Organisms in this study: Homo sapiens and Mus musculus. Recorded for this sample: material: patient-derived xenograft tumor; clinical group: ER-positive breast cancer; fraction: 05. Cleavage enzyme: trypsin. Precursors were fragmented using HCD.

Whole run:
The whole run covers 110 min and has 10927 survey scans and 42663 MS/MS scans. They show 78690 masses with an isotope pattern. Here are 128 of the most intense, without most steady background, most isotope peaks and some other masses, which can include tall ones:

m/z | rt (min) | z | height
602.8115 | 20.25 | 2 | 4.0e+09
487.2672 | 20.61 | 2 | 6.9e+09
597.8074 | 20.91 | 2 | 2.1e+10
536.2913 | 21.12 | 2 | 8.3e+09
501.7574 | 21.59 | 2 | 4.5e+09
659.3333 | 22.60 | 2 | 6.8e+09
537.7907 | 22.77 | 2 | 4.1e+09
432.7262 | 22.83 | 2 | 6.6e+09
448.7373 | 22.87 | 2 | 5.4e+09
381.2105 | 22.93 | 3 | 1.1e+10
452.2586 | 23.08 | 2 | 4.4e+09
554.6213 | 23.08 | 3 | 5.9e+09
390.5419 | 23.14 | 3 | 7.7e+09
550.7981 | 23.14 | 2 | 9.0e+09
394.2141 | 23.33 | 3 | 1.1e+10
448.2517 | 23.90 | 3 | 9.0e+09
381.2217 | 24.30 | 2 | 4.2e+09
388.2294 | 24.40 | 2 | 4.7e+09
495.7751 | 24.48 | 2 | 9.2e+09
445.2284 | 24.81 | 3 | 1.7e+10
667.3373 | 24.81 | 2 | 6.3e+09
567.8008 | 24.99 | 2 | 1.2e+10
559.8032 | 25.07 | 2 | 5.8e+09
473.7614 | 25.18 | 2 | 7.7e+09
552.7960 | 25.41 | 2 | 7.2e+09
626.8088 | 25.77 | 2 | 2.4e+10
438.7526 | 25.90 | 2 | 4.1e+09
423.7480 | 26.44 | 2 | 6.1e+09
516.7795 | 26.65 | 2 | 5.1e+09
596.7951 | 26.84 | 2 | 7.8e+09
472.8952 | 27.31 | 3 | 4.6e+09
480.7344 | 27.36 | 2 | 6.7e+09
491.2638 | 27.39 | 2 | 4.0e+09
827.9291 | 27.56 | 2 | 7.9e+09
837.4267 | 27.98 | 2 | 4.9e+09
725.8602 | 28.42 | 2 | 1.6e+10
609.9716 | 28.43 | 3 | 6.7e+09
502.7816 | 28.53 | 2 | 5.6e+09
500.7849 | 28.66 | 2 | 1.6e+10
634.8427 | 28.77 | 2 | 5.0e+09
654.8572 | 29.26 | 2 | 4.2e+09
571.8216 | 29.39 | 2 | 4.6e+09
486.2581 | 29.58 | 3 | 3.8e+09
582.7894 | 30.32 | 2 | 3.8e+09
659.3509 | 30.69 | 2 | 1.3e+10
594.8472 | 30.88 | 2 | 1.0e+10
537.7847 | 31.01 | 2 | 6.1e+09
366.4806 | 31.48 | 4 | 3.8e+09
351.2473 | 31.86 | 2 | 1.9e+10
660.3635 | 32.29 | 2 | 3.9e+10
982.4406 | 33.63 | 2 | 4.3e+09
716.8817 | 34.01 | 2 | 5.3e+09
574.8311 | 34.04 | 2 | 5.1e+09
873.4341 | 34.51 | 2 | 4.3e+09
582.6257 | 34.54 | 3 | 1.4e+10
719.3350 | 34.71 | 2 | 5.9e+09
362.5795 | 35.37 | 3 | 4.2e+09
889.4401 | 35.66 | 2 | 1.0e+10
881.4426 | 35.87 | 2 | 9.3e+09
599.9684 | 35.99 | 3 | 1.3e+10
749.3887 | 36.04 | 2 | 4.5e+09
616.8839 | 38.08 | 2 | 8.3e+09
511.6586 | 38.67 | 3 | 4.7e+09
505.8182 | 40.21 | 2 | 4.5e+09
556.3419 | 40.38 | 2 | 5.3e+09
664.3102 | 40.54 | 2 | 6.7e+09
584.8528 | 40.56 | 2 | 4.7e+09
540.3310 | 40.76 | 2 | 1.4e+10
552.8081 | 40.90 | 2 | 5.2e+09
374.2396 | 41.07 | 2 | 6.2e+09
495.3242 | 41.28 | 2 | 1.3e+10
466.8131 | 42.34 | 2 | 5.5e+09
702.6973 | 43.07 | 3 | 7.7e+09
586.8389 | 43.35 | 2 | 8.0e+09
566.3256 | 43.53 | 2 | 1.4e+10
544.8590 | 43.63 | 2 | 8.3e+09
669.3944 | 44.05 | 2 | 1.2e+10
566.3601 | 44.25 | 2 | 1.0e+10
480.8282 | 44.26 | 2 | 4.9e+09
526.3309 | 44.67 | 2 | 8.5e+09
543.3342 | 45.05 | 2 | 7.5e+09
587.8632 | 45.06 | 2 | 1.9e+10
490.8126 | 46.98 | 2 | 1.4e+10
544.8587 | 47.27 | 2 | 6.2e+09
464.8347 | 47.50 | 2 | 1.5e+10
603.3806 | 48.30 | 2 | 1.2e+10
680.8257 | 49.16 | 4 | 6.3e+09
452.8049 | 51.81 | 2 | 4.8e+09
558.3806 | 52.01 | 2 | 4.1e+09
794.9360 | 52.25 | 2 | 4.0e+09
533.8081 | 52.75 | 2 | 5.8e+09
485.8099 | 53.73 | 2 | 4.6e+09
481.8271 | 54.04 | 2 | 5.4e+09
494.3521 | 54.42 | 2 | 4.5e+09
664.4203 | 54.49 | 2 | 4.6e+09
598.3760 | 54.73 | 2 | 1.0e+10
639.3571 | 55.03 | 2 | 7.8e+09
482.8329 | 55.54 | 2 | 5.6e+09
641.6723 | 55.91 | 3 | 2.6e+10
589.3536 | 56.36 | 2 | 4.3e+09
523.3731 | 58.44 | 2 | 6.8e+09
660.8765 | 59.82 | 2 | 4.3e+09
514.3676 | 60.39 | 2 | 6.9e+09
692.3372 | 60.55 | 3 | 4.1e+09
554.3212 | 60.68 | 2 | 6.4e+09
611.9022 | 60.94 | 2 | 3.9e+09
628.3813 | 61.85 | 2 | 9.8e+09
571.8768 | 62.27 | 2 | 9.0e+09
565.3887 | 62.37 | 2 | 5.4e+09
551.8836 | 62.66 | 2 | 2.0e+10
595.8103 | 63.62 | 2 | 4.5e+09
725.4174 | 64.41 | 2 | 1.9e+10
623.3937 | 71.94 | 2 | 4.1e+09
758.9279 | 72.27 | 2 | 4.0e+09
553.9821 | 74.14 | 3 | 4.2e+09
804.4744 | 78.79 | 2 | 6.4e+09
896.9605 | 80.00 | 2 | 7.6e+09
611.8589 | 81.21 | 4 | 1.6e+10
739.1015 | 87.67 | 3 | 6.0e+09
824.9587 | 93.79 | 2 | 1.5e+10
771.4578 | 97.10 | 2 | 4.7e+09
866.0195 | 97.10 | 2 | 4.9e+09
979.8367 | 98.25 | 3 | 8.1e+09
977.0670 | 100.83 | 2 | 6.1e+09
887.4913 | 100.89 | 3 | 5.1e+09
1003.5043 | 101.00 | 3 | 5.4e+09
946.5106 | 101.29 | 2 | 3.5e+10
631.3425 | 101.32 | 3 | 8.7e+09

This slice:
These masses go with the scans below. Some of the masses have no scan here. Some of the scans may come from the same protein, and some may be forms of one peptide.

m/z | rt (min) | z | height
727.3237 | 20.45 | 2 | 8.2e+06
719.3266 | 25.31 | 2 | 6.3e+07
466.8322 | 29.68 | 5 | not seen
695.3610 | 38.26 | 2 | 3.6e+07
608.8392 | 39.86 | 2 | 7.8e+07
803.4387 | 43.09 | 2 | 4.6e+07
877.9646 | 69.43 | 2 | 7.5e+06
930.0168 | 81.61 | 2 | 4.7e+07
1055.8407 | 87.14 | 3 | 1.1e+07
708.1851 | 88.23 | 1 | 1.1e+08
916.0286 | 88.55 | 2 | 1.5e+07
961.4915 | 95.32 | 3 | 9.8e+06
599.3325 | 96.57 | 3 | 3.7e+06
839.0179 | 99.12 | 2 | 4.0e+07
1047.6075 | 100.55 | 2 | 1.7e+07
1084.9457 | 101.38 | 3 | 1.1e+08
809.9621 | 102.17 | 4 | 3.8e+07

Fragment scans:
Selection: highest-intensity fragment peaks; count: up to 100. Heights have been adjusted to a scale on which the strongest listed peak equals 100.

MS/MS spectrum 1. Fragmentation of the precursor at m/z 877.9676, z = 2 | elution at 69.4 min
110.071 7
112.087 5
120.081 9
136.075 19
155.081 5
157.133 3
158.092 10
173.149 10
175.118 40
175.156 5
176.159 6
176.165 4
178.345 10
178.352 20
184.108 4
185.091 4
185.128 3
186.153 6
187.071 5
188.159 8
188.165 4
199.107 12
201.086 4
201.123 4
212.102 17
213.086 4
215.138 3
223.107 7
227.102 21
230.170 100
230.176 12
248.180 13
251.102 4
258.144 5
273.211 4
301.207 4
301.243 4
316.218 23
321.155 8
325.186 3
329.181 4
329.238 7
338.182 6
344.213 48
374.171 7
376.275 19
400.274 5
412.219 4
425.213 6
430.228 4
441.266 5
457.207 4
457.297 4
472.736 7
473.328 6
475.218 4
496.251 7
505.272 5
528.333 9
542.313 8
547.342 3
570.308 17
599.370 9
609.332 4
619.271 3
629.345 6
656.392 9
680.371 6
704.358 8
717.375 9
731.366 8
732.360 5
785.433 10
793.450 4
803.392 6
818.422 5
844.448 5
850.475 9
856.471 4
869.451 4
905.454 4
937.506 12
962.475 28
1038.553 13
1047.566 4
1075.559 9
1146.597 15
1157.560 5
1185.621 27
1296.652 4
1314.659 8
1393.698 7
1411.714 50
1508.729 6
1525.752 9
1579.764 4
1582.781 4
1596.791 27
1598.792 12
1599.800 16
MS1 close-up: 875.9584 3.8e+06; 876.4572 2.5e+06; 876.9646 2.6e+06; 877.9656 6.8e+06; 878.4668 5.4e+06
Proposed sequence: [+229.1629]-NPEFTSGLAIASYR
Certainty: near certain, 99%
Fragment matches: R-NH3 immonium at 112.087 | F immonium at 120.081 | Y immonium at 136.075 | internal LA-CO at 157.133 | y1-NH3 at 158.092 | y1 at 175.118 | internal LA at 185.128 | internal PE-CO at 199.107 | internal SY-CO at 223.107 | internal PE at 227.102 | whole tag at 230.170 | internal SY at 251.102 | internal SGL at 258.144 | a1 at 316.218 | y2-NH3 at 321.155 | internal SGLA at 329.181 | y2 at 338.182 | b1 at 344.213 | internal PEF at 374.171 | y3 at 425.213 | b2 at 441.266 | internal PEFT at 475.218 | y4 at 496.251 | a3 at 542.313 | b3 at 570.308 | y5 at 609.332 | internal PEFTSG at 619.271 | y6 at 680.371 | b4 at 717.375 | y7 at 793.450 | b5 at 818.422 | y8 at 850.475 | precursor-NH3++ at 869.451 | b6 at 905.454 | y9 at 937.506 | b7 at 962.475 | y10 at 1038.553 | a8 at 1047.566 | b8 at 1075.559 | b9 at 1146.597 | y11 at 1185.621 | y12-H2O at 1296.652 | y12 at 1314.659 | y13-H2O at 1393.698 | y13 at 1411.714
Apparently also in the isolation window: [+229.1629]-VAGAAGEAEGDITLSTAETQAC[+57.0215]ASGDLPEAGTTR, 4+, precursor 877.42. Ions: b2 at 400.274 | b3 at 457.297 | y5 at 505.272 | b4 at 528.333 | b5 at 599.370 | b6 at 656.392 | y7 at 731.366 | b7 at 785.433 | y8 at 844.448 | b8 at 856.471 | b11 at 1157.560

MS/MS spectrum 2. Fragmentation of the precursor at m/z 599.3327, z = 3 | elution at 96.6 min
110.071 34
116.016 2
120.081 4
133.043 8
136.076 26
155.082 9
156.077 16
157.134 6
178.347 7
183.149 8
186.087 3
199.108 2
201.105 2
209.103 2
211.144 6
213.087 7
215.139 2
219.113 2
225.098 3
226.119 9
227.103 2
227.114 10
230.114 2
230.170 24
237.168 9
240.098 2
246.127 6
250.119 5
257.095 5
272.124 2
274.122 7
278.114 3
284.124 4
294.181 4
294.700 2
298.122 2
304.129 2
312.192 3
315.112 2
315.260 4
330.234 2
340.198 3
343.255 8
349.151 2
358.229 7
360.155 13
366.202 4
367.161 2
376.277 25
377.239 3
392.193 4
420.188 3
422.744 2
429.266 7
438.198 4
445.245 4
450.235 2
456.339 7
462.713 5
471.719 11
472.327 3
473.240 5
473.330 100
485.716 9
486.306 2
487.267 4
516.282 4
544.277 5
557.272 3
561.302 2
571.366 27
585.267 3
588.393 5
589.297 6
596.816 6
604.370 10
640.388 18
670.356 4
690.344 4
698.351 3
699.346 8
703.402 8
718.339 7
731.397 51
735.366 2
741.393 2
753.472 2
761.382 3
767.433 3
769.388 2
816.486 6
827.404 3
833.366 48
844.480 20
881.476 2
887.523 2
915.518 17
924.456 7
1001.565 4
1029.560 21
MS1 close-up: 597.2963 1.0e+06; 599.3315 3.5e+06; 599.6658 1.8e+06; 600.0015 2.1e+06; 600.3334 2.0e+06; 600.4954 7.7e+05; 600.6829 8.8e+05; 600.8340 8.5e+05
Proposed sequence: [+229.1629]-ILDC[+57.0215]LANYMPK[+229.1629]
Certainty: near certain, 99%
Fragment matches: C(cam) immonium at 133.043 | Y immonium at 136.076 | internal AN at 186.087 | whole tag at 230.170 | y2++ at 237.168 | internal C[+57.0215]L-CO at 246.127 | internal NY-CO at 250.119 | internal C[+57.0215]L at 274.122 | internal NY at 278.114 | a1 at 315.260 | b1 at 343.255 | internal ANY at 349.151 | y1 at 376.277 | b2 at 456.339 | y2 at 473.330 | b3 at 571.366 | y3 at 604.370 | a4 at 703.402 | b4 at 731.397 | y4 at 767.433 | a5 at 816.486 | b5 at 844.480 | y5 at 881.476 | a6 at 887.523 | b6 at 915.518 | a7 at 1001.565 | b7 at 1029.560

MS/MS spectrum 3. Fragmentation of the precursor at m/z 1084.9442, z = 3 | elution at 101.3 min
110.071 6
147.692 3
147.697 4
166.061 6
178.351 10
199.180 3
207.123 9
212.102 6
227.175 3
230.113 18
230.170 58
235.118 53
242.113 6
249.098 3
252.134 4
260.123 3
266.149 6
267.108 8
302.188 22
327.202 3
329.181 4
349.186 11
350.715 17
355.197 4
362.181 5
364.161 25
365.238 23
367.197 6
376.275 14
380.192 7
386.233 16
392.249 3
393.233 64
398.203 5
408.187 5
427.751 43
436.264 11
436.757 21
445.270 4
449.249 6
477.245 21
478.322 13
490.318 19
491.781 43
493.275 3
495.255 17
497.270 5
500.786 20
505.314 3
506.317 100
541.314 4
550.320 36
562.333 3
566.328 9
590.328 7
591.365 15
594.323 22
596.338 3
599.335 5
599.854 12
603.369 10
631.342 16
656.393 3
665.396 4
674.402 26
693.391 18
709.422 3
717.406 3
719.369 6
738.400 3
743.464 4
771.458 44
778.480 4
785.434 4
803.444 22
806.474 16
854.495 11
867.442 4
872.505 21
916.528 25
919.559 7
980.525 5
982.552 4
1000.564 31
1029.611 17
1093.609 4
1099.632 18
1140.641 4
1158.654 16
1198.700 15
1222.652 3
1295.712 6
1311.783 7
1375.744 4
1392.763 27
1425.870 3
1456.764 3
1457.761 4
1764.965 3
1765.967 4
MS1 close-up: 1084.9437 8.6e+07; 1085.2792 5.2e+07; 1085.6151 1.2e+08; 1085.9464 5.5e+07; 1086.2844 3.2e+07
Proposed sequence: [+229.1629]-YLPPATQVVLISATLPHEILEM[+15.9949]TNK[+229.1629]
Certainty: near certain, 99%
Fragment matches: H immonium at 110.071 | whole tag at 230.170 | internal SAT-H2O at 242.113 | internal SAT at 260.123 | internal PPA at 266.149 | internal QVV at 327.202 | internal TQV at 329.181 | internal HEI-H2O at 362.181 | internal PHE at 364.161 | a1 at 365.238 | internal PPAT at 367.197 | y1 at 376.275 | internal HEI at 380.192 | b1 at 393.233 | internal PATQ at 398.203 | internal TLPH at 449.249 | internal LPHE at 477.245 | a2 at 478.322 | y2 at 490.318 | internal HEIL at 493.275 | internal PPATQ at 495.255 | internal PATQV at 497.270 | b2 at 506.317 | internal PHEIL at 590.328 | y3 at 591.365 | internal PPATQV at 594.323 | internal PATQVV at 596.338 | b3 at 603.369 | y4-CH4SO at 674.402 | internal PHEILE at 719.369 | y4 at 738.400 | a5 at 743.464 | b5 at 771.458 | y11++ at 785.434 | y5-CH4SO at 803.444 | b6-H2O at 854.495 | y5 at 867.442 | b6 at 872.505 | y6-CH4SO at 916.528 | y6 at 980.525 | b7-H2O at 982.552 | b7 at 1000.564 | y7-CH4SO at 1029.611 | y7 at 1093.609 | b8 at 1099.632 | y8-CH4SO at 1158.654 | b9 at 1198.700 | y8 at 1222.652 | y9-CH4SO at 1295.712 | b10 at 1311.783 | y10-CH4SO at 1392.763 | y10 at 1456.764 | y10 13C at 1457.761 | y14-CH4SO at 1764.965 | y14-CH4SO 13C at 1765.967

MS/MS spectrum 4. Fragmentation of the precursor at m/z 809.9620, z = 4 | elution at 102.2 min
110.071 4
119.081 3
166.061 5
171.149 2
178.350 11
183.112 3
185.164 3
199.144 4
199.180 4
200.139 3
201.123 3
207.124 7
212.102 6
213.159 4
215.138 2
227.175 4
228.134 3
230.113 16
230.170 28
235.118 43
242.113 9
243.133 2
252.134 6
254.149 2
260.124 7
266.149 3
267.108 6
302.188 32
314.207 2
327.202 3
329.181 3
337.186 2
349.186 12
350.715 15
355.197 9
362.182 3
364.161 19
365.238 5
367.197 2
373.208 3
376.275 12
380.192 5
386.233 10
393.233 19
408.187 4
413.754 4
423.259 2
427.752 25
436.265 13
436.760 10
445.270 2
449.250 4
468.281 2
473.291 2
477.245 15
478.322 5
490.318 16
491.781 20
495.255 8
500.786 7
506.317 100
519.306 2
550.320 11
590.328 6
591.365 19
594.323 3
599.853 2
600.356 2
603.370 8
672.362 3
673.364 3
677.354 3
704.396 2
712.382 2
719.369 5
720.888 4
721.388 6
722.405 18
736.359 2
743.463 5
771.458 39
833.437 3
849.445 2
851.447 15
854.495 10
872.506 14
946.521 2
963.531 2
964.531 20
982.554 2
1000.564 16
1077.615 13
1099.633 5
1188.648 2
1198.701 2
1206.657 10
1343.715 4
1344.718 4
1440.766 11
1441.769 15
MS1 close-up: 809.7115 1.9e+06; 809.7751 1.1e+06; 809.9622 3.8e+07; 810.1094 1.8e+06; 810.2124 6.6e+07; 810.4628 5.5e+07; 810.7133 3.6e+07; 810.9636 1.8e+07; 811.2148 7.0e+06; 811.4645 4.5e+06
Relative to scan 3, this peptide measures about 15.99 Da lighter. The peaks in common include scan 3's b5, b6, b7, b8, b9, y1, y2 and y3. Moved by the same mass: scan 3's y4 to 722.405, y5 to 851.447, y6 to 964.531, y7 to 1077.615, y8 to 1206.657.
Proposed sequence: [+229.1629]-YLPPATQVVLISATLPHEILEMTNK[+229.1629]
Certainty: near certain, 99%
Fragment matches: H immonium at 110.071 | internal VV-CO at 171.149 | internal IS-H2O at 183.112 | internal VL-CO at 185.164 | internal VV at 199.144 | internal LI-CO at 199.180 | internal QV-CO at 200.139 | internal IS at 201.123 | internal PH-CO at 207.124 | internal TQ-H2O at 212.102 | internal VL at 213.159 | internal TL at 215.138 | internal LI at 227.175 | internal QV at 228.134 | internal TQ at 230.113 | whole tag at 230.170 | internal PH at 235.118 | internal SAT-H2O at 242.113 | internal EI at 243.133 | internal SAT at 260.124 | internal PPA at 266.149 | internal HE at 267.108 | internal LIS at 314.207 | internal QVV at 327.202 | internal TQV at 329.181 | internal HEI-H2O at 362.182 | internal PHE at 364.161 | a1 at 365.238 | internal PPAT at 367.197 | internal ISAT at 373.208 | y1 at 376.275 | internal HEI at 380.192 | b1 at 393.233 | internal TLPH at 449.250 | y2-NH3 at 473.291 | internal LPHE at 477.245 | a2 at 478.322 | y2 at 490.318 | internal PPATQ at 495.255 | b2 at 506.317 | internal PHEIL at 590.328 | y3 at 591.365 | internal PPATQV at 594.323 | b3 at 603.370 | y9++ at 672.362 | y4-H2O at 704.396 | internal PHEILE at 719.369 | y10++ at 720.888 | y10++ 13C at 721.388 | y4 at 722.405 | a5 at 743.463 | b5 at 771.458 | y5-H2O at 833.437 | y5 at 851.447 | b6-H2O at 854.495 | b6 at 872.506 | y6-H2O at 946.521 | y15++ at 963.531 | y6 at 964.531 | b7-H2O at 982.554 | b7 at 1000.564 | y7 at 1077.615 | b8 at 1099.633 | y8-H2O at 1188.648 | b9 at 1198.701 | y8 at 1206.657 | y9 at 1343.715 | y9 13C at 1344.718 | y10 at 1440.766 | y10 13C at 1441.769

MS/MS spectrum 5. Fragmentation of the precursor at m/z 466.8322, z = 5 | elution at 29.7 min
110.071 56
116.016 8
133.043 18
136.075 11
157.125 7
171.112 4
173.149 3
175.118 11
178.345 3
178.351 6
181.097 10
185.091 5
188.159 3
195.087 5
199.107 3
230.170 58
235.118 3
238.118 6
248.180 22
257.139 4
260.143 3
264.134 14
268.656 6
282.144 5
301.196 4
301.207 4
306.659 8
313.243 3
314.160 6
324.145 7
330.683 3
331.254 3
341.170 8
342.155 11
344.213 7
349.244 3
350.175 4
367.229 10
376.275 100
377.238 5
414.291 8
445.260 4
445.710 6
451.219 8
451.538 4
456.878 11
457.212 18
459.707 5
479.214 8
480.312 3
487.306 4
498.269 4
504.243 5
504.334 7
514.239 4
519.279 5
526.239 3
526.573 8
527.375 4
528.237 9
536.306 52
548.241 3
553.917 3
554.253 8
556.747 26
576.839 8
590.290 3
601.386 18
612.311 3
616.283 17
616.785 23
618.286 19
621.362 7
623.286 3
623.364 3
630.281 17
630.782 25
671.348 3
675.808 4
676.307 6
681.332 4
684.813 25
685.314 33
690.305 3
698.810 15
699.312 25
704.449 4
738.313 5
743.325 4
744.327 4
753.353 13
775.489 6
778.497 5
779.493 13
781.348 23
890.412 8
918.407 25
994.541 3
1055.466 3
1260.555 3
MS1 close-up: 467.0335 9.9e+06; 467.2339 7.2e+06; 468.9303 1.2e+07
Proposed sequence: [+229.1629]-NC[+57.0215]NYHHGFHPTTVC[+57.0215]K[+229.1629]
Certainty: near certain, 99%
Fragment matches: H immonium at 110.071 | C(cam) immonium at 133.043 | Y immonium at 136.075 | whole tag at 230.170 | y2-NH3++ at 260.143 | y2++ at 268.656 | internal HGF at 342.155 | b1 at 344.213 | y1 at 376.275 | b5++ at 459.707 | internal HHGF at 479.214 | b2 at 504.243 | y2-NH3 at 519.279 | b6++ at 528.237 | y2 at 536.306 | b7++ at 556.747 | a3 at 590.290 | b3 at 618.286 | b8++ at 630.281 | b8++ 13C at 630.782 | b9++ at 698.810 | b9++ 13C at 699.312 | a4 at 753.353 | b4 at 781.348 | a5 at 890.412 | b5 at 918.407 | b6 at 1055.466

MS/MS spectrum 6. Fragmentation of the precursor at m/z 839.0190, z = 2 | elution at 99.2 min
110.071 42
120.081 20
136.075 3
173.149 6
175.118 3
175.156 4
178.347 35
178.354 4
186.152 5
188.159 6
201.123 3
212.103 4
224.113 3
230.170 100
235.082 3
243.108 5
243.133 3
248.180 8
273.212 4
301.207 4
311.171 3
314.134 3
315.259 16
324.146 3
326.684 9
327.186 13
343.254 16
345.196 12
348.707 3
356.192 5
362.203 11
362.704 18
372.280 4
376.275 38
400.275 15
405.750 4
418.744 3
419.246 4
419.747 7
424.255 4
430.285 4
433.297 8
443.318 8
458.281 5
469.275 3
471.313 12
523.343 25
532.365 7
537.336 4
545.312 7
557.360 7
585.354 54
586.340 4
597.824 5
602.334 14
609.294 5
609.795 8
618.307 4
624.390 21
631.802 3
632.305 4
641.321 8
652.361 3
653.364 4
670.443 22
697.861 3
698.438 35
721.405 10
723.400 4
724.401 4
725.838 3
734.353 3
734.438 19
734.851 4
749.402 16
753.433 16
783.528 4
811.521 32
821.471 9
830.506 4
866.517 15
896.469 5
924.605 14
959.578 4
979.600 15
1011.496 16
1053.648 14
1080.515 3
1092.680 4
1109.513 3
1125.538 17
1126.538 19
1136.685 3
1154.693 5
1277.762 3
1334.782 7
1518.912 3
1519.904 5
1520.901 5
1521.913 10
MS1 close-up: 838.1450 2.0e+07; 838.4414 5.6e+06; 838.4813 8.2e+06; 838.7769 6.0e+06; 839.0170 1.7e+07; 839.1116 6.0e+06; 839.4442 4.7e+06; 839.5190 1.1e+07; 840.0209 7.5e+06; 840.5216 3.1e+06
Proposed sequence: [+229.1629]-LGANILLETFK[+229.1629]
Certainty: near certain, 99%
Fragment matches: F immonium at 120.081 | whole tag at 230.170 | internal GAN at 243.108 | a1 at 315.259 | b1 at 343.254 | internal GANI at 356.192 | a2 at 372.280 | y1 at 376.275 | b2 at 400.275 | a3 at 443.318 | b3 at 471.313 | y2 at 523.343 | a4 at 557.360 | b4 at 585.354 | y3 at 624.390 | a5 at 670.443 | b5 at 698.438 | y4 at 753.433 | a6 at 783.528 | b6 at 811.521 | precursor-NH3++ at 830.506 | y5 at 866.517 | b7 at 924.605 | y6 at 979.600 | b8 at 1053.648 | y7 at 1092.680 | b9-H2O at 1136.685 | b9 at 1154.693 | y9 at 1277.762 | y10 at 1334.782

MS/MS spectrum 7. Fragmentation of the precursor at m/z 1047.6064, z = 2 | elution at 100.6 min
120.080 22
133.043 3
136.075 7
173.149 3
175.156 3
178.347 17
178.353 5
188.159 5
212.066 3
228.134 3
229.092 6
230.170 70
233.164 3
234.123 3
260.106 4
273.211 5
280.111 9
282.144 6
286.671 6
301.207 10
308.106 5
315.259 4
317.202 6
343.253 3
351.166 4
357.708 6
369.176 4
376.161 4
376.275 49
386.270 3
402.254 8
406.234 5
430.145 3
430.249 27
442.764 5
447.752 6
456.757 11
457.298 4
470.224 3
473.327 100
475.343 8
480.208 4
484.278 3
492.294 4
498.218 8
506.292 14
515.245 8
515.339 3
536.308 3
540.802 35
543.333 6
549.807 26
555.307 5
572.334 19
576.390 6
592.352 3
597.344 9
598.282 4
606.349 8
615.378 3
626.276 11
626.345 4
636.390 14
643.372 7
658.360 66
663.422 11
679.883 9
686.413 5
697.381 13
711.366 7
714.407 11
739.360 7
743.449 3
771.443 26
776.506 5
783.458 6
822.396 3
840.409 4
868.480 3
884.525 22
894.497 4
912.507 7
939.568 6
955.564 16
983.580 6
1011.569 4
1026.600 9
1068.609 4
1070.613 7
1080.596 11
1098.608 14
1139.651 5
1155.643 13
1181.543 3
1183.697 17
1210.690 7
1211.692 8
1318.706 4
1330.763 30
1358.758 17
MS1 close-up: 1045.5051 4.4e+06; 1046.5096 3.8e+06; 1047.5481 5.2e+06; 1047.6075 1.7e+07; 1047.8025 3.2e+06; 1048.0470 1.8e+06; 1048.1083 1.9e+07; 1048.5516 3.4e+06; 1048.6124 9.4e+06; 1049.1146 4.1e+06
Proposed sequence: [+229.1629]-AEIDILAAEYISTVK[+229.1629]
Certainty: near certain, 99%
Fragment matches: Y immonium at 136.075 | whole tag at 230.170 | a1 at 273.211 | b1 at 301.207 | y1 at 376.275 | a2 at 402.254 | b2 at 430.249 | y2 at 475.343 | a3 at 515.339 | b3 at 543.333 | y3 at 576.390 | b4 at 658.360 | y4 at 663.422 | a5 at 743.449 | b5 at 771.443 | y5 at 776.506 | b6 at 884.525 | y6 at 939.568 | b7 at 955.564 | b8 at 1026.600 | y7 at 1068.609 | y8 at 1139.651 | b9 at 1155.643 | y9 at 1210.690 | y9 13C at 1211.692 | b10 at 1318.706

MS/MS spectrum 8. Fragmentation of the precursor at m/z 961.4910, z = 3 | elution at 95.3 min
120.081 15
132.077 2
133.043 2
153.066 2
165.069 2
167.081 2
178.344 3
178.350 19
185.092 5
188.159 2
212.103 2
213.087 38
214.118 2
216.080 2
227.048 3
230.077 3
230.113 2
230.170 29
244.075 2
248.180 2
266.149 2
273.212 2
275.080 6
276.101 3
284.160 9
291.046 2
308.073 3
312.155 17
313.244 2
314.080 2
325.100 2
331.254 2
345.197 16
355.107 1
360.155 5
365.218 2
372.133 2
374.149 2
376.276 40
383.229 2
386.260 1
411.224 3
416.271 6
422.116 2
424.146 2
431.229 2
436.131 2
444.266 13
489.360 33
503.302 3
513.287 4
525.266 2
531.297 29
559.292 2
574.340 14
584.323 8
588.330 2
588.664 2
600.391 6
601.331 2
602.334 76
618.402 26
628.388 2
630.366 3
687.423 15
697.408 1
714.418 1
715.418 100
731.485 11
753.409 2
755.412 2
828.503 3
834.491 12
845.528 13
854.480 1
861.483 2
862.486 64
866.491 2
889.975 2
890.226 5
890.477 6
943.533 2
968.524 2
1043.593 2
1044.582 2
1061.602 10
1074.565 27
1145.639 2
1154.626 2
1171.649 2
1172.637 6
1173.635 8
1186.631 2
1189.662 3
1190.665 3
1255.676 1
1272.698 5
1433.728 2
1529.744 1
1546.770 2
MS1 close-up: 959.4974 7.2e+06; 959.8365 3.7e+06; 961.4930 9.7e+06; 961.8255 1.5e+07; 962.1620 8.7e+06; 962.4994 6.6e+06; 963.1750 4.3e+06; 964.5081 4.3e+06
Proposed sequence: [+229.1629]-DVSALFPDVVNC[+57.0215]M[+15.9949]QTDNLELK[+229.1629]
Certainty: near certain, 99%
Fragment matches: F immonium at 120.081 | C(cam) immonium at 133.043 | internal PD-CO at 185.092 | internal QT-H2O at 212.103 | internal PD at 213.087 | internal VN at 214.118 | internal DN at 230.077 | internal QT at 230.113 | whole tag at 230.170 | internal NC[+57.0215] at 275.080 | internal M[+15.9949]Q at 276.101 | internal C[+57.0215]M[+15.9949] at 308.073 | internal PDV at 312.155 | b1 at 345.197 | internal FPD at 360.155 | internal VNC[+57.0215] at 374.149 | y1 at 376.276 | internal PDVV at 411.224 | a2 at 416.271 | internal NC[+57.0215]M[+15.9949] at 422.116 | internal C[+57.0215]M[+15.9949]Q at 436.131 | b2 at 444.266 | y2 at 489.360 | a3 at 503.302 | b3-H2O at 513.287 | internal PDVVN at 525.266 | b3 at 531.297 | a4 at 574.340 | b4-H2O at 584.323 | y3-H2O at 600.391 | b4 at 602.334 | y3 at 618.402 | a5 at 687.423 | b5-H2O at 697.408 | b5 at 715.418 | y4 at 731.485 | y5-NH3 at 828.503 | a6 at 834.491 | y5 at 845.528 | b6 at 862.486 | y6-NH3 at 943.533 | y7-H2O at 1043.593 | y7-NH3 at 1044.582 | y7 at 1061.602 | b8 at 1074.565 | a9 at 1145.639 | y8-H2O at 1171.649 | y8-NH3 at 1172.637 | b9 at 1173.635 | y8 at 1189.662 | y8 13C at 1190.665 | b10 at 1272.698 | b12-NH3 at 1529.744 | b12 at 1546.770

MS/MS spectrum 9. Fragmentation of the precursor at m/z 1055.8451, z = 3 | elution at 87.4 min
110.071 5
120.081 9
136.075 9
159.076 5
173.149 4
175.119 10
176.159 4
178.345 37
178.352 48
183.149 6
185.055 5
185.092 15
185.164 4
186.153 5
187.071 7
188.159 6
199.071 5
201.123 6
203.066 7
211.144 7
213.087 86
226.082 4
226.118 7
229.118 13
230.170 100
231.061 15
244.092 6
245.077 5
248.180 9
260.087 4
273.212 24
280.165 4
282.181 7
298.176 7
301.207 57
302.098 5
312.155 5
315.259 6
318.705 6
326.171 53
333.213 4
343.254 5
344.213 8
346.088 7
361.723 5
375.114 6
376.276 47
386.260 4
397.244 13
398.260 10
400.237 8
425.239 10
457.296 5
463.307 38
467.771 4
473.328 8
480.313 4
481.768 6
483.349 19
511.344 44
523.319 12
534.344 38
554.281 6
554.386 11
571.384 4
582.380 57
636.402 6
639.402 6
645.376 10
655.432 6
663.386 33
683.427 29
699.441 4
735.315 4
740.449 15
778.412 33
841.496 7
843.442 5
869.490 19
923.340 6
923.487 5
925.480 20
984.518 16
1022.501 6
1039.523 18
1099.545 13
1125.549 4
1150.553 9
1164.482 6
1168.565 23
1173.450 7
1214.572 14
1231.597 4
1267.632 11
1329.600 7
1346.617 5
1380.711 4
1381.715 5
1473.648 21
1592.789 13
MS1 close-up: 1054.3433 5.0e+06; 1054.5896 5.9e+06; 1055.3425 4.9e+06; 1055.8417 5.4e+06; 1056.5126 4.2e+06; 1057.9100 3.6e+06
Proposed sequence: no peptide assigned

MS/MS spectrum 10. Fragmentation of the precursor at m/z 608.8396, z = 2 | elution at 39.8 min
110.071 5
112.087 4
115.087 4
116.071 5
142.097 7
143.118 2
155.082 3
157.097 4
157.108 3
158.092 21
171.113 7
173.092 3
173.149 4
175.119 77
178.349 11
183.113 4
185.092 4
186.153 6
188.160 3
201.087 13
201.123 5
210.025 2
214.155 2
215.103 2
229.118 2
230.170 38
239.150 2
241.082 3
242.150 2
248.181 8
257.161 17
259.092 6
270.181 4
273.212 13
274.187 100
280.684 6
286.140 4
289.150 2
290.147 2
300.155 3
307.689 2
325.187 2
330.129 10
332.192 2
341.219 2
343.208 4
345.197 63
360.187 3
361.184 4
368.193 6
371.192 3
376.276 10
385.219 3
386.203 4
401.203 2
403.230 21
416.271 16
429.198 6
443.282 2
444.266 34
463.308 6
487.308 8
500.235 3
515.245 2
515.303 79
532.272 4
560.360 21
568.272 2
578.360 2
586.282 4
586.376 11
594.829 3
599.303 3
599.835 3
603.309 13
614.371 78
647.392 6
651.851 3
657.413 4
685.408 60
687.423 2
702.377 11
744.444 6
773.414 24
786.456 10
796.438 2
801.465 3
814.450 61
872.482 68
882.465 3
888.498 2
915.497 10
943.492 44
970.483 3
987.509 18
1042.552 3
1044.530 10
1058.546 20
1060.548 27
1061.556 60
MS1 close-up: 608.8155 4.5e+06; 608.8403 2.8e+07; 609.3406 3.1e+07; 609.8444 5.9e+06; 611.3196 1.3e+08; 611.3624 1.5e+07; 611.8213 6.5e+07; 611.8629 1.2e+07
Proposed sequence: [+229.1629]-DVAVAEEVR
Certainty: near certain, 99%
Fragment matches: R-NH3 immonium at 112.087 | internal VA-CO at 143.118 | y1-H2O at 157.108 | y1-NH3 at 158.092 | internal VA at 171.113 | internal AE-CO at 173.092 | y1 at 175.119 | internal AE at 201.087 | internal EV-CO at 201.123 | internal EV at 229.118 | whole tag at 230.170 | internal EE-H2O at 241.082 | internal AVA at 242.150 | y2-NH3 at 257.161 | internal EE at 259.092 | internal VAV at 270.181 | y2 at 274.187 | internal VAE at 300.155 | internal AEE at 330.129 | internal VAVA at 341.219 | b1 at 345.197 | internal AVAE at 371.192 | y3-H2O at 385.219 | y3-NH3 at 386.203 | y3 at 403.230 | a2 at 416.271 | internal VAEE at 429.198 | b2 at 444.266 | a3 at 487.308 | y4-NH3 at 515.245 | b3 at 515.303 | y4 at 532.272 | y5-NH3 at 586.282 | a4 at 586.376 | precursor-H2O++ at 599.835 | y5 at 603.309 | b4 at 614.371 | a5 at 657.413 | b5 at 685.408 | y6 at 702.377 | y7 at 773.414 | a6 at 786.456 | b6-H2O at 796.438 | b6 at 814.450 | y8 at 872.482 | a7 at 915.497 | b7 at 943.492 | b8 at 1042.552

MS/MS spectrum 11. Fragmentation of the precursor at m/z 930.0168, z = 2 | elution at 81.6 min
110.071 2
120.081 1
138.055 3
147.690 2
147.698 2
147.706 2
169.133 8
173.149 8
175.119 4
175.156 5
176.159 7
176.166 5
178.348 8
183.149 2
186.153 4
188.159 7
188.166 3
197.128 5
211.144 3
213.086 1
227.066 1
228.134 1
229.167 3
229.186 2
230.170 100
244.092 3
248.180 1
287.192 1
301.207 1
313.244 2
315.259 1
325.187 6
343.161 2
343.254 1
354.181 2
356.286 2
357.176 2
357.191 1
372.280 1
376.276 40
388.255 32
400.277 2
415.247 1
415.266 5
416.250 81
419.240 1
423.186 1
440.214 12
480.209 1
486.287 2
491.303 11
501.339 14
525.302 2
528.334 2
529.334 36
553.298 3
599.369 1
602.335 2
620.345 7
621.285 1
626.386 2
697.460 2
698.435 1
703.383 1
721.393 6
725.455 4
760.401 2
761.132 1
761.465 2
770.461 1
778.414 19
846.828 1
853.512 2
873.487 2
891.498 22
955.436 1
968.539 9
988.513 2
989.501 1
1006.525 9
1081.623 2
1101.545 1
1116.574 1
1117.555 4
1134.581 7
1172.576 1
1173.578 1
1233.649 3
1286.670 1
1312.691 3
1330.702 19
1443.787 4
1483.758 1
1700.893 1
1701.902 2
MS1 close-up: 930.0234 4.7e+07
Proposed sequence: [+229.1629]-WLPVQDLGTEDK[+229.1629]
Certainty: near certain, 99%
Fragment matches: internal PV-CO at 169.133 | internal LP-CO at 183.149 | internal PV at 197.128 | internal LP at 211.144 | internal VQ at 228.134 | whole tag at 230.170 | internal QD at 244.092 | internal PVQ at 325.187 | internal VQD at 343.161 | internal QDL at 357.176 | y1 at 376.276 | a1 at 388.255 | b1 at 416.250 | internal PVQD at 440.214 | y2 at 491.303 | a2 at 501.339 | b2 at 529.334 | internal PVQDL at 553.298 | y3-H2O at 602.335 | y3 at 620.345 | b3 at 626.386 | a4 at 697.460 | y4-H2O at 703.383 | y4 at 721.393 | b4 at 725.455 | y5-H2O at 760.401 | y5 at 778.414 | b5 at 853.512 | y6-H2O at 873.487 | y6 at 891.498 | b6 at 968.539 | y7-H2O at 988.513 | y7-NH3 at 989.501 | y7 at 1006.525 | b7 at 1081.623 | y8-H2O at 1116.574 | y8-NH3 at 1117.555 | y8 at 1134.581 | y9 at 1233.649 | y10-H2O at 1312.691 | y10 at 1330.702 | y11 at 1443.787 | b11 at 1483.758

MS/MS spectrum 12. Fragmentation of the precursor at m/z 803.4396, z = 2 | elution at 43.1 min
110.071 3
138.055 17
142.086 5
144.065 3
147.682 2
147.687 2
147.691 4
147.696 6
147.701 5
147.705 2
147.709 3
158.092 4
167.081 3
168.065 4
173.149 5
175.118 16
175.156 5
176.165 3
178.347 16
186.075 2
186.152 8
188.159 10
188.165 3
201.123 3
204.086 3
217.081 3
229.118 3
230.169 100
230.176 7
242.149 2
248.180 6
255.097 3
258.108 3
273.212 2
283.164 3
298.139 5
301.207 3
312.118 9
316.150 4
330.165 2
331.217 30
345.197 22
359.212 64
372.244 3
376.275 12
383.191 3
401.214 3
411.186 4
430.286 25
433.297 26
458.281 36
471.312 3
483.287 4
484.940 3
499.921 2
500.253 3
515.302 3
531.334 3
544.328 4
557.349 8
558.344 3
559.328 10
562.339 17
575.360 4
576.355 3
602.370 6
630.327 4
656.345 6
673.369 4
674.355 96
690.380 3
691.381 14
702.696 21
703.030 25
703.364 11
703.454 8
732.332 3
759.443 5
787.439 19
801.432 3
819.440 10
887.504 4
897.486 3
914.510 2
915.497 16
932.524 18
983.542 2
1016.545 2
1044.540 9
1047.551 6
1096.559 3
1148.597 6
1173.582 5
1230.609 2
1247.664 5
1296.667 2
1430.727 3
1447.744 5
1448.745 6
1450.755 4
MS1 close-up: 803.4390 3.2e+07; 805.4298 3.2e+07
Proposed sequence: [+229.1629]-EVTDLQEEGK[+229.1629]
Certainty: near certain, 99%
Fragment matches: internal VT at 201.123 | internal TD at 217.081 | internal DL at 229.118 | whole tag at 230.169 | internal LQ at 242.149 | internal QE at 258.108 | internal VTD-H2O at 298.139 | internal VTD at 316.150 | internal TDL at 330.165 | a1 at 331.217 | b1 at 359.212 | y1 at 376.275 | y5-H2O++ at 401.214 | a2 at 430.286 | y2 at 433.297 | b2 at 458.281 | a3 at 531.334 | y3-H2O at 544.328 | b3 at 559.328 | y3 at 562.339 | b4-H2O at 656.345 | y4-H2O at 673.369 | b4 at 674.355 | y4 at 691.381 | a5 at 759.443 | b5 at 787.439 | y5-H2O at 801.432 | y5 at 819.440 | a6 at 887.504 | b6-H2O at 897.486 | y6-H2O at 914.510 | b6 at 915.497 | y6 at 932.524 | a7 at 1016.545 | b7 at 1044.540 | y7 at 1047.551 | y8 at 1148.597 | b8 at 1173.582 | b9 at 1230.609 | y9 at 1247.664

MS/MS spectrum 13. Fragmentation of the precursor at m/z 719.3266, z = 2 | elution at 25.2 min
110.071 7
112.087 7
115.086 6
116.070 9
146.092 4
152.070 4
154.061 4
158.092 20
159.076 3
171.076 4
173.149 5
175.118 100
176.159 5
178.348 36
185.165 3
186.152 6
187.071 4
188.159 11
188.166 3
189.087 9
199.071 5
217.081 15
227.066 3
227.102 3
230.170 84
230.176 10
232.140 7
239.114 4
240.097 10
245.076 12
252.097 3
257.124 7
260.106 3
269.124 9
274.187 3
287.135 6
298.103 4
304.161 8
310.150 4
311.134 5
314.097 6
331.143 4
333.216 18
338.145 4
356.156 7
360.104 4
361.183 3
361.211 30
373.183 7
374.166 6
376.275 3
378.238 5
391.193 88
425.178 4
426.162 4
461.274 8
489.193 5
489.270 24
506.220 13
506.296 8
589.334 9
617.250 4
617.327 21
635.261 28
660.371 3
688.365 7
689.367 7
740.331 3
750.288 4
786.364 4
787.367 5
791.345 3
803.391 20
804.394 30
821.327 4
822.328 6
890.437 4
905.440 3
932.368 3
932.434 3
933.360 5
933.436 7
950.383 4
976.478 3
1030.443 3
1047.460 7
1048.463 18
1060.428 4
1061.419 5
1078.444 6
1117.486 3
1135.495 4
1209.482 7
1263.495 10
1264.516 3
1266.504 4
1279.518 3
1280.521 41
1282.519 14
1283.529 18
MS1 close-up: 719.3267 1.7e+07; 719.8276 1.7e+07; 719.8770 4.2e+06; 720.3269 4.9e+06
Proposed sequence: [+229.1629]-MQQADEDSER
Certainty: near certain, 99%
Fragment matches: R-NH3 immonium at 112.087 | y1-NH3 at 158.092 | internal AD-CO at 159.076 | y1 at 175.118 | internal AD at 187.071 | internal SE-CO at 189.087 | internal SE-H2O at 199.071 | internal SE at 217.081 | internal DE-H2O at 227.066 | whole tag at 230.170 | internal DE at 245.076 | internal QQ at 257.124 | y2-NH3 at 287.135 | y2 at 304.161 | a1 at 333.216 | internal DED at 360.104 | b1 at 361.211 | y3-H2O at 373.183 | y3-NH3 at 374.166 | y3 at 391.193 | a2 at 461.274 | y4-NH3 at 489.193 | b2 at 489.270 | y4 at 506.220 | a3 at 589.334 | y5-H2O at 617.250 | b3 at 617.327 | y5 at 635.261 | a4 at 660.371 | b4 at 688.365 | y6 at 750.288 | b5-NH3 at 786.364 | b5 at 803.391 | y7 at 821.327 | b6 at 932.434 | b7-NH3 at 1030.443 | b7 at 1047.460

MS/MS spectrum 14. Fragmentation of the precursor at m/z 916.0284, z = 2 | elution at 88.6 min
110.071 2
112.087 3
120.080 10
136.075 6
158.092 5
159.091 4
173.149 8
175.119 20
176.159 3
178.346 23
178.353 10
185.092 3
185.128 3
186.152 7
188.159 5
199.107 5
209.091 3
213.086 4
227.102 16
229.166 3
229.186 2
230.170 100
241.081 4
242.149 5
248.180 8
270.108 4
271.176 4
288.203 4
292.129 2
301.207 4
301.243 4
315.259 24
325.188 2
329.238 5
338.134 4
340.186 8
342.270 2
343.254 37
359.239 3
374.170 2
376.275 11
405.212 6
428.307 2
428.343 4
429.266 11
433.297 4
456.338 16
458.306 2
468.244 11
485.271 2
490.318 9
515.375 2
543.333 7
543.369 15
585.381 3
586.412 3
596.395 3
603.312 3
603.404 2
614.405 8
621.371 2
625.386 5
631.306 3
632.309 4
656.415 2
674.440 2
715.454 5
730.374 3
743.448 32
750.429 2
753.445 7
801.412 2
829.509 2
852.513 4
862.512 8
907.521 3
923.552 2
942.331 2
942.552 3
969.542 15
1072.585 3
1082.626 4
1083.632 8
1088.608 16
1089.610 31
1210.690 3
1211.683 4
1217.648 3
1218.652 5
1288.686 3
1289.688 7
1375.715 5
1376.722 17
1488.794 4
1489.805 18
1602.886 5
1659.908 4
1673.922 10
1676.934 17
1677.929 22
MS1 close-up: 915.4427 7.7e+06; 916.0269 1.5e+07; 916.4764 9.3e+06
Proposed sequence: [+229.1629]-LLSAEPELQYVALR
Certainty: near certain, 99%
Fragment matches: R-NH3 immonium at 112.087 | Y immonium at 136.075 | y1-NH3 at 158.092 | y1 at 175.119 | whole tag at 230.170 | y2-NH3 at 271.176 | y2 at 288.203 | a1 at 315.259 | internal PEL at 340.186 | b1 at 343.254 | y3 at 359.239 | internal LQY at 405.212 | a2 at 428.343 | b2 at 456.338 | y4 at 458.306 | internal PELQ at 468.244 | a3 at 515.375 | b3 at 543.369 | a4 at 586.412 | b4-H2O at 596.395 | b4 at 614.405 | y5 at 621.371 | internal PELQY at 631.306 | a5 at 715.454 | internal PELQYV at 730.374 | b5 at 743.448 | y7 at 862.512 | precursor-NH3++ at 907.521 | b7 at 969.542 | b8 at 1082.626 | y9 at 1088.608 | b9 at 1210.690 | y10 at 1217.648 | y11 at 1288.686 | y12 at 1375.715 | y13 at 1488.794

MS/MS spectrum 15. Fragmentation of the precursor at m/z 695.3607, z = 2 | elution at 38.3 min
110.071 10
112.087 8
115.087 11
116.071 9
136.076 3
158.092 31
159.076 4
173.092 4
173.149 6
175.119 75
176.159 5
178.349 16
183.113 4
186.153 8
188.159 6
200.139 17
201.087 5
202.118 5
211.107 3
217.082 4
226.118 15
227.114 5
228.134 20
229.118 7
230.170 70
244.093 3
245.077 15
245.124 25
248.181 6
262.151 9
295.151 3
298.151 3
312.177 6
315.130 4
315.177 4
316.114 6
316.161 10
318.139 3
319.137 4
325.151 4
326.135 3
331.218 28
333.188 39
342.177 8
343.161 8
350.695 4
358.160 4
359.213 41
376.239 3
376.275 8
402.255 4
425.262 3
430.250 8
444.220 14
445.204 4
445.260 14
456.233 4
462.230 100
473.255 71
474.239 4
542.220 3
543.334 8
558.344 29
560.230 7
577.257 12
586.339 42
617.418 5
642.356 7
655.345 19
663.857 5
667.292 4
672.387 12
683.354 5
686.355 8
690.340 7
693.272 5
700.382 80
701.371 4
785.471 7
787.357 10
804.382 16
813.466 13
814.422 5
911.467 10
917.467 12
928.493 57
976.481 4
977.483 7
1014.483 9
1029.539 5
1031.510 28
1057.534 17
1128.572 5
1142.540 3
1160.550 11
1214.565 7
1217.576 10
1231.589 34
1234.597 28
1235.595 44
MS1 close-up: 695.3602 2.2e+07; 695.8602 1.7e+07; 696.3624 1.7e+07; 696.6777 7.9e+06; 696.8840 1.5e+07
Proposed sequence: [+229.1629]-ENINIDEASR
Certainty: near certain, 99%
Fragment matches: R-NH3 immonium at 112.087 | y1-NH3 at 158.092 | internal AS at 159.076 | internal EA-CO at 173.092 | y1 at 175.119 | internal NI-CO at 200.139 | internal EA at 201.087 | internal DE-CO at 217.082 | internal NI at 228.134 | internal ID at 229.118 | whole tag at 230.170 | internal DE at 245.077 | y2-NH3 at 245.124 | y2 at 262.151 | y3-H2O at 315.177 | internal DEA at 316.114 | y3-NH3 at 316.161 | a1 at 331.218 | y3 at 333.188 | internal NIN at 342.177 | internal NID at 343.161 | internal IDE at 358.160 | b1 at 359.213 | y4-H2O at 444.220 | y4-NH3 at 445.204 | a2 at 445.260 | b2-NH3 at 456.233 | y4 at 462.230 | b2 at 473.255 | a3 at 558.344 | y5-NH3 at 560.230 | y5 at 577.257 | b3 at 586.339 | a4 at 672.387 | b4-NH3 at 683.354 | precursor-H2O++ at 686.355 | y6 at 690.340 | b4 at 700.382 | a5 at 785.471 | y7-NH3 at 787.357 | y7 at 804.382 | b5 at 813.466 | b6-NH3 at 911.467 | y8 at 917.467 | b6 at 928.493 | y9-NH3 at 1014.483 | a7 at 1029.539 | y9 at 1031.510 | b7 at 1057.534 | b8 at 1128.572

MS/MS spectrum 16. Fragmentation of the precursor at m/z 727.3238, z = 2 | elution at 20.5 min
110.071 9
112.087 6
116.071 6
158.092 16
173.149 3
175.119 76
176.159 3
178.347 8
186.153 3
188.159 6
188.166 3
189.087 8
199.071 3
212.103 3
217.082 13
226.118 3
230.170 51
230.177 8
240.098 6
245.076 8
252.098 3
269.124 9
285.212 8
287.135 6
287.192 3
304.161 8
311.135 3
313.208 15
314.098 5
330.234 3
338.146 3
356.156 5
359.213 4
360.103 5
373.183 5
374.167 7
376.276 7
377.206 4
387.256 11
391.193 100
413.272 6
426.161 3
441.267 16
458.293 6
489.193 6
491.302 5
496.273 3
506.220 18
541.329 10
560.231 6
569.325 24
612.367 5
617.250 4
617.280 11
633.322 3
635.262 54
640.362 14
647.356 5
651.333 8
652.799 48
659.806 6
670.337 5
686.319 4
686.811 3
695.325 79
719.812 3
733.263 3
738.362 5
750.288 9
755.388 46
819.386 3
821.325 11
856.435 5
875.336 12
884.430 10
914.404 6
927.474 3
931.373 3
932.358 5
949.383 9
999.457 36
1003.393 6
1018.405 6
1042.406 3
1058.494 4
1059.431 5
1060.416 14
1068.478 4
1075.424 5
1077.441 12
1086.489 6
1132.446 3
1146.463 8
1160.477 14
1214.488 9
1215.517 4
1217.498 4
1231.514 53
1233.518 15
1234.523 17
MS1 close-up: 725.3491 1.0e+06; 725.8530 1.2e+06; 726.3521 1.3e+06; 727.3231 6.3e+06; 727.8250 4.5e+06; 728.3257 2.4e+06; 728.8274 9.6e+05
Compared with scan 13, the neutral mass is about 15.99 Da heavier. The peaks in common include that scan's y1, y2, y3, y4, y5, y6 and y7. Shifted by that mass: that scan's b1 to 377.206, b3 to 633.322, b5 to 819.386.
Proposed sequence: [+229.1629]-M[+15.9949]QQADEDSER
Certainty: near certain, 99%
Fragment matches: R-NH3 immonium at 112.087 | y1-NH3 at 158.092 | y1 at 175.119 | whole tag at 230.170 | y2-NH3 at 287.135 | y2 at 304.161 | internal DED at 360.103 | y3-H2O at 373.183 | y3-NH3 at 374.167 | b1 at 377.206 | y3 at 391.193 | b2-CH4SO at 441.267 | y4-NH3 at 489.193 | y4 at 506.220 | b3-CH4SO at 569.325 | y5-H2O at 617.250 | b3 at 633.322 | y5 at 635.262 | b4-CH4SO at 640.362 | precursor-CH4SO++ at 695.325 | y6-NH3 at 733.263 | y6 at 750.288 | b5-CH4SO at 755.388 | b5 at 819.386 | y7 at 821.325 | b6-CH4SO at 884.430 | y8-H2O at 931.373 | y8-NH3 at 932.358 | y8 at 949.383 | b7-CH4SO at 999.457 | y9-H2O at 1059.431 | y9-NH3 at 1060.416 | y9 at 1077.441 | b8-CH4SO at 1086.489

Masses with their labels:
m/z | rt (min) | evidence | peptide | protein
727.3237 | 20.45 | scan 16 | [+229.1629]-M[+15.9949]QQADEDSER | IFIT2
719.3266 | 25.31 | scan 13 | [+229.1629]-MQQADEDSER | IFIT2
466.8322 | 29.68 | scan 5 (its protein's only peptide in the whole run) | [+229.1629]-NC[+57.0215]NYHHGFHPTTVC[+57.0215]K[+229.1629] | SMAD1 (rests on one peptide)
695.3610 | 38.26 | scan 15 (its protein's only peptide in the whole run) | [+229.1629]-ENINIDEASR | RAB38 (rests on one peptide)
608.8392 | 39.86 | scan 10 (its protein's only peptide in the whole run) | [+229.1629]-DVAVAEEVR | FBLIM1 (rests on one peptide)
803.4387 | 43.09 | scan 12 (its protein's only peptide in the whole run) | [+229.1629]-EVTDLQEEGK[+229.1629] | Parvb (rests on one peptide)
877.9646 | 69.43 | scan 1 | [+229.1629]-NPEFTSGLAIASYR | IFIT2
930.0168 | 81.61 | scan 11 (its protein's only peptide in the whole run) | [+229.1629]-WLPVQDLGTEDK[+229.1629] | Spcs1 (rests on one peptide)
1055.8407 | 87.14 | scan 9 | unassigned | -
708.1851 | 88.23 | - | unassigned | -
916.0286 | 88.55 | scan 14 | [+229.1629]-LLSAEPELQYVALR | AP1B1
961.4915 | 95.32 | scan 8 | [+229.1629]-DVSALFPDVVNC[+57.0215]M[+15.9949]QTDNLELK[+229.1629] | AP1B1
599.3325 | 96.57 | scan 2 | [+229.1629]-ILDC[+57.0215]LANYMPK[+229.1629] | AP1B1
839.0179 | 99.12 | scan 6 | [+229.1629]-LGANILLETFK[+229.1629] | FANCI
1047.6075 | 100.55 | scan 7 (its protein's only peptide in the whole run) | [+229.1629]-AEIDILAAEYISTVK[+229.1629] | ING5 (rests on one peptide)
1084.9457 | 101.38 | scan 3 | [+229.1629]-YLPPATQVVLISATLPHEILEM[+15.9949]TNK[+229.1629] | EIF4A3
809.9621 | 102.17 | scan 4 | [+229.1629]-YLPPATQVVLISATLPHEILEMTNK[+229.1629] | EIF4A3

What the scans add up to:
- Scans 1, 13 and 16: 2 peptides of Interferon-induced protein with tetratricopeptide repeats 2 (IFIT2, P09913). These scans cover residues 171-184 and 446-455 of its 472 residues.
- Scans 2, 8 and 14: 3 peptides of AP-1 complex subunit beta-1 (AP1B1, Q10567). These scans cover residues 46-66, 222-232 and 291-304 of its 949 residues.